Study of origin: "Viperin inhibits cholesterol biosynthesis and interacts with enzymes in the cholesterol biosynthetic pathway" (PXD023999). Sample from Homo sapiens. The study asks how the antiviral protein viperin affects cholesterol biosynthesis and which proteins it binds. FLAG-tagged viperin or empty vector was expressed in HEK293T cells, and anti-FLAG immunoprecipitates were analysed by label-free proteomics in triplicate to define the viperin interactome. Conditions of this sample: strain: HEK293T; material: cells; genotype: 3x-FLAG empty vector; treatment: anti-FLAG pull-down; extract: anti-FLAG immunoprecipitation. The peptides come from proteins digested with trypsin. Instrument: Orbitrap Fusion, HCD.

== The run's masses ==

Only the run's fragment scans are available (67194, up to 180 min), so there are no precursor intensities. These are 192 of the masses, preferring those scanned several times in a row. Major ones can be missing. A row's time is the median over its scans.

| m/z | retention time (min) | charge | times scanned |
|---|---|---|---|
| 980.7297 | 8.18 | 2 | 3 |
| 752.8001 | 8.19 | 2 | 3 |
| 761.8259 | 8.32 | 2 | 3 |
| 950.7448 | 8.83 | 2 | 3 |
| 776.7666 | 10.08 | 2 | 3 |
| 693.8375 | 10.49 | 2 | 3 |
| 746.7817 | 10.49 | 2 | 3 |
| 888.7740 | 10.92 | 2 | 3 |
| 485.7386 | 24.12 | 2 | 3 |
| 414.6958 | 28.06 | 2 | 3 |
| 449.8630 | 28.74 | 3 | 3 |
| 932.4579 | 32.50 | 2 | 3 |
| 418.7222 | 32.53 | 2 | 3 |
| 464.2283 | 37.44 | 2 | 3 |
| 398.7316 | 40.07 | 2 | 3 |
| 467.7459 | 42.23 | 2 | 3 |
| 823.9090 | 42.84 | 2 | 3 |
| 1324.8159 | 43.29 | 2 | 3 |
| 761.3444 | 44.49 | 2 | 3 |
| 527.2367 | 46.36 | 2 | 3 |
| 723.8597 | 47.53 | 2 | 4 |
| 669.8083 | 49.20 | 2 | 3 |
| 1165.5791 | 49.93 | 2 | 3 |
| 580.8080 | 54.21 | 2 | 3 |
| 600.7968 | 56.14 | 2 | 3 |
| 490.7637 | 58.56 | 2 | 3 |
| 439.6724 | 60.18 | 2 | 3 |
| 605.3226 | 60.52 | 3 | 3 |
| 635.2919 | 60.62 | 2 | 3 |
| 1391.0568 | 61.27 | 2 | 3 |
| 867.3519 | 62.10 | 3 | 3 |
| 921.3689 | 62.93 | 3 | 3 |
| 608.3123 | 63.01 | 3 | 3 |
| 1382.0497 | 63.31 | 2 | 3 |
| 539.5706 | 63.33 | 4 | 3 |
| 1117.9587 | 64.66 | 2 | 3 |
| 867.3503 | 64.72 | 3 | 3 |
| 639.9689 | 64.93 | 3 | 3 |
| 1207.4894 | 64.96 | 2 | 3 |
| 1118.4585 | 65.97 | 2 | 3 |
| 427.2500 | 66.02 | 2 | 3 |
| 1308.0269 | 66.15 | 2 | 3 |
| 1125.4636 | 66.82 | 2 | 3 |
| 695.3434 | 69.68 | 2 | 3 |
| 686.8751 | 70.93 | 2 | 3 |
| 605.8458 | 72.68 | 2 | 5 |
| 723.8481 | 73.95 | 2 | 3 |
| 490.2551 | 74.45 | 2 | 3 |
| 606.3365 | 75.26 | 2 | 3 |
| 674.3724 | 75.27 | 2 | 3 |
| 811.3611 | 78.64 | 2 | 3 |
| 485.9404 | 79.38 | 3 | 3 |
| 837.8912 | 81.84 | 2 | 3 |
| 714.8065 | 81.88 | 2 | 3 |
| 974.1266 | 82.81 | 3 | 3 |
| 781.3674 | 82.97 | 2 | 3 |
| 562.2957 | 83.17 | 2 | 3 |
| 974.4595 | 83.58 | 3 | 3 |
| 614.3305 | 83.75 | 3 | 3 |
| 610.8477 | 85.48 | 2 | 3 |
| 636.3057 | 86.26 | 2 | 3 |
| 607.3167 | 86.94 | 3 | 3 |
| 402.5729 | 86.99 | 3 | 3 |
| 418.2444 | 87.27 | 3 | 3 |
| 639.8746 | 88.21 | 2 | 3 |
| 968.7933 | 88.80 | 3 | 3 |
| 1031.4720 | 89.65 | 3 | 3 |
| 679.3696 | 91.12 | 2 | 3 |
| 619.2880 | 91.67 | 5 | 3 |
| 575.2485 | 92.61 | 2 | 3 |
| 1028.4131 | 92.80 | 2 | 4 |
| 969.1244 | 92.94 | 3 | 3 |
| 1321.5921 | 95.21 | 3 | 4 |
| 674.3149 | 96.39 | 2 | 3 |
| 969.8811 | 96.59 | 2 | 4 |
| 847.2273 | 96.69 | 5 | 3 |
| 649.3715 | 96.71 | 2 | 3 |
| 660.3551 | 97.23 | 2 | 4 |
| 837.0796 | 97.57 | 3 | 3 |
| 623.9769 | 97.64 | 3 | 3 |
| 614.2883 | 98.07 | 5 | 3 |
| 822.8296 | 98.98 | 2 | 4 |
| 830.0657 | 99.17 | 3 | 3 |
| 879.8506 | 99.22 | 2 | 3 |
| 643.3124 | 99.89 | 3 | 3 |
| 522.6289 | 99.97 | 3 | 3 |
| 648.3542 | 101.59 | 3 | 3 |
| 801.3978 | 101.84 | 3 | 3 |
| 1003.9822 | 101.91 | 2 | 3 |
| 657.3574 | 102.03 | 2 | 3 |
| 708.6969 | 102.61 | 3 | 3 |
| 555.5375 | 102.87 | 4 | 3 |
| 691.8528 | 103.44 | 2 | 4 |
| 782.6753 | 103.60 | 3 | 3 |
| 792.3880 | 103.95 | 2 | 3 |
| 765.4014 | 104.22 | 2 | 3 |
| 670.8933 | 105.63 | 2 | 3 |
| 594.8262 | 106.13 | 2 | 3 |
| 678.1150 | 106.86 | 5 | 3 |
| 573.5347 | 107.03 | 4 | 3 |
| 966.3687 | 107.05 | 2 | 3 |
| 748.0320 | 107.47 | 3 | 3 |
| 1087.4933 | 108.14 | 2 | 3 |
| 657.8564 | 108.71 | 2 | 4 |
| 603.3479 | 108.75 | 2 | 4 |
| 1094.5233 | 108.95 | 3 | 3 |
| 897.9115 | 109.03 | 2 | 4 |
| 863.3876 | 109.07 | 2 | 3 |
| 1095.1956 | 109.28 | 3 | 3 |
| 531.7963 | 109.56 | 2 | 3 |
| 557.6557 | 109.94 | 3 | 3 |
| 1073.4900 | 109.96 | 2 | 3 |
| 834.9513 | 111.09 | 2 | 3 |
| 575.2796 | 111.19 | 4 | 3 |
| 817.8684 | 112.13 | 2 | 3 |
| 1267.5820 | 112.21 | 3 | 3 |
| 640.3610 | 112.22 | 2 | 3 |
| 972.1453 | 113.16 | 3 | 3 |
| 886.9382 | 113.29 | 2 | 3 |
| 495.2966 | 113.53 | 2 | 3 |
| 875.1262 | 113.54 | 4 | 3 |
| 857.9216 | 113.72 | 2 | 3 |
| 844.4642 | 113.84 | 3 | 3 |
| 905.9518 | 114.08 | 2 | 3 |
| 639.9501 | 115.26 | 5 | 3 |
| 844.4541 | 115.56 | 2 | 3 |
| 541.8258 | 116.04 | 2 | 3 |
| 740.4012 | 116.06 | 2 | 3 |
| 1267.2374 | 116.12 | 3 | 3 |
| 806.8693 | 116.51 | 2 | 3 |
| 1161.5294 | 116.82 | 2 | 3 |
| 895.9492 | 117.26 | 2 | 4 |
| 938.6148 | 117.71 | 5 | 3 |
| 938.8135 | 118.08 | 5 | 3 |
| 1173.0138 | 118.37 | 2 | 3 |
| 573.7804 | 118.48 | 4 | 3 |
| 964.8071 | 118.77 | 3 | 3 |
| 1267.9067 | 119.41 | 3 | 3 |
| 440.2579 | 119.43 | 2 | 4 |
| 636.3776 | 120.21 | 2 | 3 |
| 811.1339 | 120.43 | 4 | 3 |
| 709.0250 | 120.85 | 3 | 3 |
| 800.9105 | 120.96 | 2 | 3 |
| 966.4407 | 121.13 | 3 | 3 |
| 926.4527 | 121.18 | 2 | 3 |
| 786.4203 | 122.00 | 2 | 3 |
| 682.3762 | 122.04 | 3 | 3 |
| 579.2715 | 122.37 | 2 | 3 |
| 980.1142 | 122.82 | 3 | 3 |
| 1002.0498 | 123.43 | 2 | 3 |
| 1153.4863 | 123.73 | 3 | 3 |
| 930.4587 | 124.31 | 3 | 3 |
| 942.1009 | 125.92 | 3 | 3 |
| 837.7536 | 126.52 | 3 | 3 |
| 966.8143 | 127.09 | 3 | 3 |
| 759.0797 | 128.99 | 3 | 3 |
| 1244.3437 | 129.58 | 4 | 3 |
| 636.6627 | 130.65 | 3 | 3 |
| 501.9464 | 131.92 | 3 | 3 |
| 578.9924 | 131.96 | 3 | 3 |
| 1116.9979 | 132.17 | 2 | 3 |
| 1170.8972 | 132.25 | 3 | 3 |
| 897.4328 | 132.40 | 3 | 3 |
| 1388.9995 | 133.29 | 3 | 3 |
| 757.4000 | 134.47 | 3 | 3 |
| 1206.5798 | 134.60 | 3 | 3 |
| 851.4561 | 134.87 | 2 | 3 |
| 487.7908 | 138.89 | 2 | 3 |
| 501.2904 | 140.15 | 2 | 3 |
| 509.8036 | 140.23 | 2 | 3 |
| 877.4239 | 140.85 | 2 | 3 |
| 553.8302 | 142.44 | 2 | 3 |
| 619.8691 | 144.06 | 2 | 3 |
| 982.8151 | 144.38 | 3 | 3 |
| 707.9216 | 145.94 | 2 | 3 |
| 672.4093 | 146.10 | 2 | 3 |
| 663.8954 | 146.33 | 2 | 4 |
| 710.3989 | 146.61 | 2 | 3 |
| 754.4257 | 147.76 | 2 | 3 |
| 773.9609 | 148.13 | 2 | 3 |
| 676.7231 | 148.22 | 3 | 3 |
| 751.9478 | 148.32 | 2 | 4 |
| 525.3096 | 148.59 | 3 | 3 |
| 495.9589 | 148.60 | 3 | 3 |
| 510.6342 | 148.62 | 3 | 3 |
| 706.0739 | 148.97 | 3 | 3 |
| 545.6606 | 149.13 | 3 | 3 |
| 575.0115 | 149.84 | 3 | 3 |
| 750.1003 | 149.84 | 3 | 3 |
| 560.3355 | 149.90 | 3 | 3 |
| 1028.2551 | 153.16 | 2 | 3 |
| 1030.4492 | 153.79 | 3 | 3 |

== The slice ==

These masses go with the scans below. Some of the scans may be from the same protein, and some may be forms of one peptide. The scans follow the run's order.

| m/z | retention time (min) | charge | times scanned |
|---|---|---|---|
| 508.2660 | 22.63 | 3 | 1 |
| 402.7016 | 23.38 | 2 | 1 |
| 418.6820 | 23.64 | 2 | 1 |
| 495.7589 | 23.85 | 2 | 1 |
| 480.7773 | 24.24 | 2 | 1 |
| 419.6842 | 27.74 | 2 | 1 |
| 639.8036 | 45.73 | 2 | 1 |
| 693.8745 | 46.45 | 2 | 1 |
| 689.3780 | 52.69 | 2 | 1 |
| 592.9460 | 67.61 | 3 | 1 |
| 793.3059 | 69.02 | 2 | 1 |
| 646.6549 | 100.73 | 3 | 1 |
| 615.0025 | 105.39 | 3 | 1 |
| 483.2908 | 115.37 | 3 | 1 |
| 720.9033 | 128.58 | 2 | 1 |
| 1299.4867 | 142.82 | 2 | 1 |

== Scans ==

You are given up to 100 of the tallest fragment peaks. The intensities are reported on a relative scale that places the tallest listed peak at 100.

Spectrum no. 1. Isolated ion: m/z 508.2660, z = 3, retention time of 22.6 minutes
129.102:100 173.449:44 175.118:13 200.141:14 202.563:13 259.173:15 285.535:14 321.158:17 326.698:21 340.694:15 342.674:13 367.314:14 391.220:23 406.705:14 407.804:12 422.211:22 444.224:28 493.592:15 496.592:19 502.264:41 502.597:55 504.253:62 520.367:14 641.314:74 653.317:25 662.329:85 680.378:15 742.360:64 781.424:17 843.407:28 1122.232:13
Peak annotations: y1+ = 175.118 | y4+ = 504.253 | y5+ = 641.314 | y5++ = 321.158 | y6+ = 742.360 | y7+ = 843.407 | y7++ = 422.211 | y11++ = 662.329 | b2+ = 200.141 | b6+ = 680.378 | b6++ = 340.694 | b7+ = 781.424 | b7++ = 391.220 | y11-H2O++ = 653.317 | a3+ = 259.173 | p-H2O+++ = 502.264 | p-NH3+++ = 502.597
Top hit: AKSK[Methyl]NHTTHNQSR
Estimated probability: 0.85
Also possible: another sequence or form (confidence 0.15)
Protein: Large ribosomal subunit protein eL29 (RPL29, P47914)

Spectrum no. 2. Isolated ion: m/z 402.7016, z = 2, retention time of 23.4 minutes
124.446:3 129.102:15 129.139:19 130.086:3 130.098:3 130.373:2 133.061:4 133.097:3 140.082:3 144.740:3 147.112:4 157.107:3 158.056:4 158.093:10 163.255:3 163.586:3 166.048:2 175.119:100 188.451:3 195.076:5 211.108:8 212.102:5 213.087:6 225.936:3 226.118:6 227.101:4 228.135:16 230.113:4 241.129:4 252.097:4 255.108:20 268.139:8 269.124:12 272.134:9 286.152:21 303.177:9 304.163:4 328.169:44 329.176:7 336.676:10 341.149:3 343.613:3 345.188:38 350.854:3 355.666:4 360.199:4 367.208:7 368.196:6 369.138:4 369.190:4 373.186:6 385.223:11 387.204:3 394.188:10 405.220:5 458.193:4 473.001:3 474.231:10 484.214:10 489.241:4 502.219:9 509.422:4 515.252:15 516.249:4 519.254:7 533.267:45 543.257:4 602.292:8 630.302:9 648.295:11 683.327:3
Peak annotations: y1+ = 175.119 | y5+ = 533.267 | y6+ = 648.295 | b2+ = 272.134 | b4+ = 458.193 | y1-H2O+ = 157.107 | y1-NH3+ = 158.093 | y5-H2O+ = 515.252 | b2-NH3+ = 255.108 | p-NH3++ = 394.188
Top hit: RDDAATR
Estimated probability: 0.85
Also possible: another sequence or form (confidence 0.15)
Protein: Chromodomain-helicase-DNA-binding protein 6 (CHD6, Q8TD26)

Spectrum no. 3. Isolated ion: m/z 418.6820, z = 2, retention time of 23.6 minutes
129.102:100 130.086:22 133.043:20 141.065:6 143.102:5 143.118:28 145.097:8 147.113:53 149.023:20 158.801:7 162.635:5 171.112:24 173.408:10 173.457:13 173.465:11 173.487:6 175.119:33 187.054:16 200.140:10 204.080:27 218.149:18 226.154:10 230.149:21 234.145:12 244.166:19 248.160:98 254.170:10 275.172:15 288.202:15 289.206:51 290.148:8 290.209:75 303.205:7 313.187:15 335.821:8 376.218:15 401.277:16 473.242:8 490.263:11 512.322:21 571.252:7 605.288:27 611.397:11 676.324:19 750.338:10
Peak annotations: y1+ = 147.113 | y2+ = 218.149 | y3+ = 275.172 | y4+ = 376.218 | y5+ = 490.263 | y6+ = 605.288 | y7+ = 676.324 | y1-H2O+ = 129.102 | y1-NH3+ = 130.086 | y2-H2O+ = 200.140 | y5-NH3+ = 473.242 | a1+ = 133.043 | a2+ = 204.080
Top hit: C[Carbamidomethyl]ADNTGAK
Estimated probability: 0.99
Protein: Large ribosomal subunit protein uL14 (RPL23, P62829)

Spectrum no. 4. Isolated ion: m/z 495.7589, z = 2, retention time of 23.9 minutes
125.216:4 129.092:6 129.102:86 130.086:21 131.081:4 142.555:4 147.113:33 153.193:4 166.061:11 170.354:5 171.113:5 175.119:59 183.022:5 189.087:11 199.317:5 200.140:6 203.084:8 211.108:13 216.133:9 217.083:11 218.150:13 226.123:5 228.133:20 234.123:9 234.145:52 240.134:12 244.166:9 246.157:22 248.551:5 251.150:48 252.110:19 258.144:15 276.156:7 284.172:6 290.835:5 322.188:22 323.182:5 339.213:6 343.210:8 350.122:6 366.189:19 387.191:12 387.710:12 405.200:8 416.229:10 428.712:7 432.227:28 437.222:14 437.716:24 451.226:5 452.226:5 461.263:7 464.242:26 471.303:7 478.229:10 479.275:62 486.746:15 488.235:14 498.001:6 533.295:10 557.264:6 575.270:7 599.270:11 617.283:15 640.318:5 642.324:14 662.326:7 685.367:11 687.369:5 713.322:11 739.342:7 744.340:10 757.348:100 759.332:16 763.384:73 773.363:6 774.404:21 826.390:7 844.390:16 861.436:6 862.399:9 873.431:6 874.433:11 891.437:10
Peak annotations: y1+ = 147.113 | y2+ = 276.156 | y3+ = 405.200 | y4+ = 533.295 | y5+ = 662.326 | y6+ = 763.384 | y7+ = 891.437 | b2+ = 228.133 | b7+ = 844.390 | y1-H2O+ = 129.102 | y1-NH3+ = 130.086 | y2-H2O+ = 258.144 | y3-H2O+ = 387.191 | y7-H2O+ = 873.431 | y7-H2O++ = 437.222 | y7-NH3++ = 437.716 | b2-NH3+ = 211.108 | b7-H2O+ = 826.390 | a2+ = 200.140 | p-H2O++ = 486.746 | int TEKE = 488.235
Top hit: VQTEKEEK
Estimated probability: 0.99
Protein: Pre-mRNA-processing factor 40 homolog A (PRPF40A, O75400)

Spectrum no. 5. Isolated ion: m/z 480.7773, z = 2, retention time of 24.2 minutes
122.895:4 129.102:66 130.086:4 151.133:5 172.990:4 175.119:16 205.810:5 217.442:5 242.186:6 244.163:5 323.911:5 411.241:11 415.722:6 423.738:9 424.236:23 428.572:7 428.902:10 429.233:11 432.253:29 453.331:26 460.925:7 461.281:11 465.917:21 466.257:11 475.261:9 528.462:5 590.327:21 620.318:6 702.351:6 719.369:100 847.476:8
Peak annotations: y1+ = 175.119 | y4+ = 461.281 | y5+ = 590.327 | y6+ = 719.369 | y7++ = 424.236 | b2+ = 242.186 | y7-NH3++ = 415.722
Top hit: LKEEASKR
Estimated probability: 0.90

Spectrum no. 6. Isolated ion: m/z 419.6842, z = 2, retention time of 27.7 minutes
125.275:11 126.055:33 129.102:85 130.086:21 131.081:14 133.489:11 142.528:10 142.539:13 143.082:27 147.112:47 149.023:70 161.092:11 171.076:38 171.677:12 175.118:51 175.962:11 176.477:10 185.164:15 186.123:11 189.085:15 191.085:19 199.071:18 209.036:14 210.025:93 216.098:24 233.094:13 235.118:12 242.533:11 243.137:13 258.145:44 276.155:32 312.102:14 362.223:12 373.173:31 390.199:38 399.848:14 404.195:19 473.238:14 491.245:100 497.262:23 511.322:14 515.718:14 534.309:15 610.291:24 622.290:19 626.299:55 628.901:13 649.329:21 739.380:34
Peak annotations: y1+ = 147.112 | y2+ = 276.155 | y3+ = 390.199 | y4+ = 491.245 | y5+ = 622.290 | y1-H2O+ = 129.102 | y1-NH3+ = 130.086 | y2-H2O+ = 258.145 | y3-NH3+ = 373.173 | y4-H2O+ = 473.238 | b2-H2O+ = 199.071 | a2+ = 189.085
Top hit: ESMTNEK
Estimated probability: 0.99
Protein: Proliferation marker protein Ki-67 (MKI67, P46013)

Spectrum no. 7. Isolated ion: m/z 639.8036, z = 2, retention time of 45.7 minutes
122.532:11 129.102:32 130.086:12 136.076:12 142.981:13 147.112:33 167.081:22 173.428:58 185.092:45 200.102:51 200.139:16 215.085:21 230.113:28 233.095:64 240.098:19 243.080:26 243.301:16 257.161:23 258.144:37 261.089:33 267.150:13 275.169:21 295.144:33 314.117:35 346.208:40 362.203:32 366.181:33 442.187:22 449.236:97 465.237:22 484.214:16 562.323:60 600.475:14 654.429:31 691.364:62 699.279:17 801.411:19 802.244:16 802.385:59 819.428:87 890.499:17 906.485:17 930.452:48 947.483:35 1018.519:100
Peak annotations: y1+ = 147.112 | y2+ = 275.169 | y3+ = 362.203 | y4+ = 449.236 | y5+ = 562.323 | y6+ = 691.364 | y7+ = 819.428 | y8+ = 947.483 | y9+ = 1018.519 | b2+ = 261.089 | y1-H2O+ = 129.102 | y1-NH3+ = 130.086 | y2-H2O+ = 257.161 | y2-NH3+ = 258.144 | y7-H2O+ = 801.411 | y7-NH3+ = 802.385 | y8-NH3+ = 930.452 | y8-H2O++ = 465.237 | b2-H2O+ = 243.080 | b3-H2O+ = 314.117 | b6-H2O+ = 699.279 | a2+ = 233.095 | int AQ = 200.102
Top hit: EMAQQELSSQK
Estimated probability: 0.99
Protein: Kinesin-like protein KIF14 (KIF14, Q15058)

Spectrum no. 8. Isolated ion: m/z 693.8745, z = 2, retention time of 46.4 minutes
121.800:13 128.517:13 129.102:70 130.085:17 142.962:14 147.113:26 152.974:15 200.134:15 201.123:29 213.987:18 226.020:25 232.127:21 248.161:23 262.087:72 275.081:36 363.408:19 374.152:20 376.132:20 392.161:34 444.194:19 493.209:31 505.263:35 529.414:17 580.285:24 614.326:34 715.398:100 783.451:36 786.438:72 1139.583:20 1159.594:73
Peak annotations: y1+ = 147.113 | y2+ = 248.161 | y5+ = 505.263 | y7+ = 715.398 | y8+ = 786.438 | y11+ = 1159.594 | y11++ = 580.285 | b11+ = 1139.583 | y1-H2O+ = 129.102 | y1-NH3+ = 130.085 | int C[Carbamidomethyl]N = 275.081 | int VC[Carbamidomethyl]N = 374.152
Top hit: KVC[Carbamidomethyl]NVAPIAGETK
Estimated probability: 0.99
Protein: Nucleolar GTP-binding protein 2 (GNL2, Q13823)

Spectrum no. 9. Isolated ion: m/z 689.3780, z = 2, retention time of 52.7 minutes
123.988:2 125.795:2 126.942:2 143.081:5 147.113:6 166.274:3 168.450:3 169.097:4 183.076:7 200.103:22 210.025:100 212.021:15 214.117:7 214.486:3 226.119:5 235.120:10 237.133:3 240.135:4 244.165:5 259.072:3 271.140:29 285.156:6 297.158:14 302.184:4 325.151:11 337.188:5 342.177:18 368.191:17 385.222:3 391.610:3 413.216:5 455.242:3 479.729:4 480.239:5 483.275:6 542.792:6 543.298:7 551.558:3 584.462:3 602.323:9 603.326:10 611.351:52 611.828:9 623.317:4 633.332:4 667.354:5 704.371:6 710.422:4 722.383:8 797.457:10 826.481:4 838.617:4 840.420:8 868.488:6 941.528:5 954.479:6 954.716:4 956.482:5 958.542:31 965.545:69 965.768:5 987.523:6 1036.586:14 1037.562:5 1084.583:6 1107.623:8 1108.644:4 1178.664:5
Peak annotations: y1+ = 147.113 | y2+ = 244.165 | y6+ = 611.351 | y7+ = 710.422 | y8+ = 797.457 | y9+ = 868.488 | y10+ = 965.545 | y10++ = 483.275 | y11+ = 1036.586 | y12+ = 1107.623 | y13+ = 1178.664 | b2+ = 200.103 | b3+ = 271.140 | b4+ = 342.177 | b5+ = 413.216 | b2-NH3+ = 183.076 | b4-NH3+ = 325.151 | a5+ = 385.222 | int AA = 143.081 | int AP = 169.097 | int AAA = 214.117 | int AAP = 240.135 | int PAQ = 297.158 | int PAQA = 368.191
Top hit: AQAAAPASVPAQAPK
Estimated probability: 0.99
Protein: Large ribosomal subunit protein eL29 (RPL29, P47914)

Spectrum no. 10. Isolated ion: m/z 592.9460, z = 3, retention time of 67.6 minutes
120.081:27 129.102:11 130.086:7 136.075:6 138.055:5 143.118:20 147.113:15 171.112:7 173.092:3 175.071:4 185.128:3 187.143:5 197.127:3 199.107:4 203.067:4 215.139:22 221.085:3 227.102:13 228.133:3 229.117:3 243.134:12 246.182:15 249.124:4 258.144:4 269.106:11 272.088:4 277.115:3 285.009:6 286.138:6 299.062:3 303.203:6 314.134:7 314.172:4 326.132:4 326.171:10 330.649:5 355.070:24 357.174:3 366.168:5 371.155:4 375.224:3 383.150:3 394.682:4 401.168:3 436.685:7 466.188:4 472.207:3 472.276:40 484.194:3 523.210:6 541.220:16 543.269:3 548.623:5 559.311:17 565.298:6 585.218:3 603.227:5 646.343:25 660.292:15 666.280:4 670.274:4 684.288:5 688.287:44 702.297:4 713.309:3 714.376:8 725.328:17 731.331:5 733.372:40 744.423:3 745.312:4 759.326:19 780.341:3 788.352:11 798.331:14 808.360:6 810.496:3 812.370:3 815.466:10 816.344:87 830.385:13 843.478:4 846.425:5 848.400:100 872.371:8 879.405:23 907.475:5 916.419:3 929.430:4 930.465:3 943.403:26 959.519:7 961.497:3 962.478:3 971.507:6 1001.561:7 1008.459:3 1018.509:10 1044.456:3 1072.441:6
Peak annotations: y1+ = 147.113 | y2+ = 246.182 | y3+ = 375.224 | y4+ = 472.276 | y5+ = 559.311 | y6+ = 646.343 | y7+ = 733.372 | y8+ = 848.400 | y9+ = 961.497 | y10+ = 1018.509 | b2+ = 269.106 | b3+ = 326.132 | b4+ = 383.150 | b5+ = 484.194 | b6+ = 541.220 | b7+ = 688.287 | b8+ = 759.326 | b9+ = 816.344 | b10+ = 929.430 | b11+ = 1044.456 | y1-H2O+ = 129.102 | y1-NH3+ = 130.086 | y8-H2O+ = 830.385 | b5-H2O+ = 466.188 | b6-H2O+ = 523.210 | b7-H2O+ = 670.274 | b8-H2O++ = 371.155 | b9-H2O+ = 798.331 | a7+ = 660.292 | a8+ = 731.331 | a9+ = 788.352 | int GI-CO = 143.118 | int GI = 171.112 | int SS = 175.071 | int PE-CO = 199.107 | int DS = 203.067 | int PE = 227.102 | int ID = 229.117 | int GID = 286.138 | int SPE = 314.134 | int PEV = 326.171 | int SSPE = 401.168 | imm F = 120.081
Top hit: MHGGTGFAGIDSSSPEVK
Estimated probability: 0.99
Protein: Poly(rC)-binding protein 1 (PCBP1, Q15365)

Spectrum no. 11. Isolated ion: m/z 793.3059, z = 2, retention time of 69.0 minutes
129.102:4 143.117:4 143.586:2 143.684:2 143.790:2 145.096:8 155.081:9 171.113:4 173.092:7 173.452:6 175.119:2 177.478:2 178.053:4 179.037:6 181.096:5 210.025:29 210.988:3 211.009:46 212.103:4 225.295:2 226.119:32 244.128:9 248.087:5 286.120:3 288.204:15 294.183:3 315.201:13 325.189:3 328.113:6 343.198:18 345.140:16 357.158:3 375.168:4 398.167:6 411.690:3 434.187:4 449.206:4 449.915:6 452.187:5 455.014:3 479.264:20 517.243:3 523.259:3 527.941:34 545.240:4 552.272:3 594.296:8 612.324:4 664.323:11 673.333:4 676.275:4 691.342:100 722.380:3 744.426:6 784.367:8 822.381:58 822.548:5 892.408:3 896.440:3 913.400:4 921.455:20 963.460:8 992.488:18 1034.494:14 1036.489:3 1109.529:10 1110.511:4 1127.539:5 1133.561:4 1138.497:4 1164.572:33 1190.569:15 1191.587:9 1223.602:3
Peak annotations: -
Top hit: unidentified

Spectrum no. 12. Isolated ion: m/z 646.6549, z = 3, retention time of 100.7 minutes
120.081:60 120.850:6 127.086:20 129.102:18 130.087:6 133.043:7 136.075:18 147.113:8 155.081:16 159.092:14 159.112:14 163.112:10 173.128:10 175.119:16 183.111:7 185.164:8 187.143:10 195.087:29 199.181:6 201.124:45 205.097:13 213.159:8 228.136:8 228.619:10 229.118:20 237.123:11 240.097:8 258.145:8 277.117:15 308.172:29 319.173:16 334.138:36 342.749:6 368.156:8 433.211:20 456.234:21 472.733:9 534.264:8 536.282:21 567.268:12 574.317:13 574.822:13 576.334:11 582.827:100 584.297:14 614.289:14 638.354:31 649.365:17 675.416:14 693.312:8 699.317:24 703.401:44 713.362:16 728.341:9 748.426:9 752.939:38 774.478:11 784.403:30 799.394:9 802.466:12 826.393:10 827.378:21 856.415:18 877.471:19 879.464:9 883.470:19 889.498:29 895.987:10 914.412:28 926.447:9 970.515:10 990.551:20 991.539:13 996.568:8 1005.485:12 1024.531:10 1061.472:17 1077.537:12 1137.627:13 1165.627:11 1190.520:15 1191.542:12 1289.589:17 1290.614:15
Peak annotations: y1+ = 175.119 | y3+ = 319.173 | y4+ = 456.234 | y4++ = 228.619 | y5+ = 584.297 | y6+ = 699.317 | y7+ = 827.378 | y8+ = 914.412 | y9+ = 1061.472 | y10+ = 1190.520 | y11+ = 1289.589 | b2+ = 229.118 | b5+ = 536.282 | b6+ = 649.365 | b7+ = 748.426 | b8+ = 877.471 | b9+ = 1024.531 | y5-NH3+ = 567.268 | a2+ = 201.124 | int IGH = 308.172 | imm F = 120.081
Top hit: DLIGHIVEFSQDQHGSR
Estimated probability: 0.99
Protein: Pumilio homolog 2 (PUM2, Q8TB72)

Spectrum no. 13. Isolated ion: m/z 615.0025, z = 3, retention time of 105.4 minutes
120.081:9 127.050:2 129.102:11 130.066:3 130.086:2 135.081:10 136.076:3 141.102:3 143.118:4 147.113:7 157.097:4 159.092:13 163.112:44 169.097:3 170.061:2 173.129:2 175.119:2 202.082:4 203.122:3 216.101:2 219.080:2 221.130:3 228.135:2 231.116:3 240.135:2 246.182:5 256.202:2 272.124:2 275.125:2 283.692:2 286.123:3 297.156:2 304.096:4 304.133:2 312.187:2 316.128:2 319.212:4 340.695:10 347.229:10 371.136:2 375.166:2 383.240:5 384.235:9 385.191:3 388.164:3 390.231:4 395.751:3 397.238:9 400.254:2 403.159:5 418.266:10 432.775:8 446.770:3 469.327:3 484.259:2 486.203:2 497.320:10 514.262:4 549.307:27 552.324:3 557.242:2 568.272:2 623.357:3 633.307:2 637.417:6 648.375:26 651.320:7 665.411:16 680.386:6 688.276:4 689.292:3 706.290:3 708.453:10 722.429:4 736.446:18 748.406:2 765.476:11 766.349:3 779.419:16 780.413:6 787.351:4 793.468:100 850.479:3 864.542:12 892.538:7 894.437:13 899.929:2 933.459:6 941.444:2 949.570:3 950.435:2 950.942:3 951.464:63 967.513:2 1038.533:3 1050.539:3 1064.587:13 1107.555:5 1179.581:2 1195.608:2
Peak annotations: y1+ = 147.113 | y2+ = 246.182 | y3+ = 347.229 | y4+ = 418.266 | y5+ = 549.307 | y6+ = 648.375 | y7+ = 779.419 | y8+ = 894.437 | y9+ = 951.464 | y10+ = 1050.539 | y11+ = 1107.555 | b2+ = 228.135 | b3+ = 384.235 | b4+ = 497.320 | b6+ = 665.411 | b7+ = 736.446 | b8+ = 793.468 | b8++ = 397.238 | b9+ = 892.538 | b9++ = 446.770 | b11+ = 1064.587 | y1-H2O+ = 129.102 | y1-NH3+ = 130.086 | y4-H2O+ = 400.254 | y9-H2O+ = 933.459 | a4+ = 469.327 | a6+ = 637.417 | a7+ = 708.453 | a8+ = 765.476 | a9+ = 864.542 | int PA-CO = 141.102 | int GV = 157.097 | int PA = 169.097 | int MV-CO = 203.122 | int MV = 231.116 | int PAA = 240.135 | int VGD = 272.124 | int MAT-H2O = 286.123 | int PAAG = 297.156 | int GDM = 304.096 | int MAT = 304.133
Top hit: LNRLPAAGVGDMVMATVK
Estimated probability: 0.99
Protein: Large ribosomal subunit protein uL14 (RPL23, P62829)

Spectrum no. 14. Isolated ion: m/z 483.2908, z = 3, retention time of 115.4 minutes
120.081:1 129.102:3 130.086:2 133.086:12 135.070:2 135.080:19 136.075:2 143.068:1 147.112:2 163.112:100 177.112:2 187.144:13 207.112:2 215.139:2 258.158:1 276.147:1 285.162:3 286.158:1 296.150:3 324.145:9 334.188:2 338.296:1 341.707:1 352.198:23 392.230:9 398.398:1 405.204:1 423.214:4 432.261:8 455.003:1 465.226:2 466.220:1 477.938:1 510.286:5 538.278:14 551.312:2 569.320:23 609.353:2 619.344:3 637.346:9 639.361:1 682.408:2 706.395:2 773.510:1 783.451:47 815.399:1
Peak annotations: -
Top hit: unidentified

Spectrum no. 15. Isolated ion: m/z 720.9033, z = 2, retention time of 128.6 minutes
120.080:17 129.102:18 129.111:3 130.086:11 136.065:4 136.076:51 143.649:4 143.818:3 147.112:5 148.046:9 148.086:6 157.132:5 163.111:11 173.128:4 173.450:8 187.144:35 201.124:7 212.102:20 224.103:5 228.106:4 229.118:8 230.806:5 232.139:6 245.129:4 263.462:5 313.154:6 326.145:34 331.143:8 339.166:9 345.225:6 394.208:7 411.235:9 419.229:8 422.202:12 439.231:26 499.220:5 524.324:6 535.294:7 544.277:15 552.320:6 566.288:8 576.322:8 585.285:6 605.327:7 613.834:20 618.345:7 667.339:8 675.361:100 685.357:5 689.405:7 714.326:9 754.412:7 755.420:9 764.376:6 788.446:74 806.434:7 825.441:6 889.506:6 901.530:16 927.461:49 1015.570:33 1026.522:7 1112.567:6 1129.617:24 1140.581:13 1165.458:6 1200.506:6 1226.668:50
Peak annotations: y2+ = 232.139 | y3+ = 345.225 | y5+ = 618.345 | y6+ = 675.361 | y7+ = 788.446 | y8+ = 901.530 | y9+ = 1015.570 | y10+ = 1129.617 | y11+ = 1226.668 | y11++ = 613.834 | y11-NH3++ = 605.327 | b8-NH3+ = 806.434 | a2+ = 187.144 | int PN = 212.102 | int PNN = 326.145 | int IGC[Carbamidomethyl] = 331.143 | int IPNN = 439.231
Top hit: TIPNNLIGC[Carbamidomethyl]IIGR
Estimated probability: 0.99
Protein: Poly(rC)-binding protein 1 (PCBP1, Q15365)

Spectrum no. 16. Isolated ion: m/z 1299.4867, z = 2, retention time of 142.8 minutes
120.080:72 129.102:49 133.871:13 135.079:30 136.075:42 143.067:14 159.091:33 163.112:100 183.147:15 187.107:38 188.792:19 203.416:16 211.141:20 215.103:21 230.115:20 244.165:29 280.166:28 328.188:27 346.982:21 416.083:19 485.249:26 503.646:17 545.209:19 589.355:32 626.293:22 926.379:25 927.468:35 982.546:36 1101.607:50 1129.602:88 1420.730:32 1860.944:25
Peak annotations: -
Top hit: not identified

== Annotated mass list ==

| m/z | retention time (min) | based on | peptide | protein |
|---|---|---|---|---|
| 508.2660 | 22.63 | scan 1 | AKSK[Methyl]NHTTHNQSR | RPL29 |
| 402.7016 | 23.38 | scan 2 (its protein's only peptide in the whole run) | RDDAATR | CHD6 (rests on one peptide) |
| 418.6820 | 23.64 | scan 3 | C[Carbamidomethyl]ADNTGAK | RPL23 |
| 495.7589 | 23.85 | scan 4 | VQTEKEEK | PRPF40A |
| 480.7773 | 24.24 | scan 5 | LKEEASKR | - |
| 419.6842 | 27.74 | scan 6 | ESMTNEK | MKI67 |
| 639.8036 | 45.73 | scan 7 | EMAQQELSSQK | KIF14 |
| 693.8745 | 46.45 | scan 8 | KVC[Carbamidomethyl]NVAPIAGETK | GNL2 |
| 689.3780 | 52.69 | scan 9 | AQAAAPASVPAQAPK | RPL29 |
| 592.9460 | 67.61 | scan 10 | MHGGTGFAGIDSSSPEVK | PCBP1 |
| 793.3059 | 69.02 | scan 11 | no label | - |
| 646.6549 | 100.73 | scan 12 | DLIGHIVEFSQDQHGSR | PUM2 |
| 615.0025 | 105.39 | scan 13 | LNRLPAAGVGDMVMATVK | RPL23 |
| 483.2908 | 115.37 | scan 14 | no label | - |
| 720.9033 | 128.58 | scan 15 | TIPNNLIGC[Carbamidomethyl]IIGR | PCBP1 |
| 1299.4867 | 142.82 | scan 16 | no label | - |

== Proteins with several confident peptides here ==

- Scans 1 and 9: 2 peptides of Large ribosomal subunit protein eL29 (RPL29, P47914). These scans cover residues 2-14 and 135-149 of its 159 residues.
- Scans 3 and 13: 2 peptides of Large ribosomal subunit protein uL14 (RPL23, P62829). These scans cover residues 28-35 and 49-66 of its 140 residues.
- Scans 10 and 15: 2 peptides of Poly(rC)-binding protein 1 (PCBP1, Q15365). These scans cover residues 251-268 and 285-297 of its 356 residues.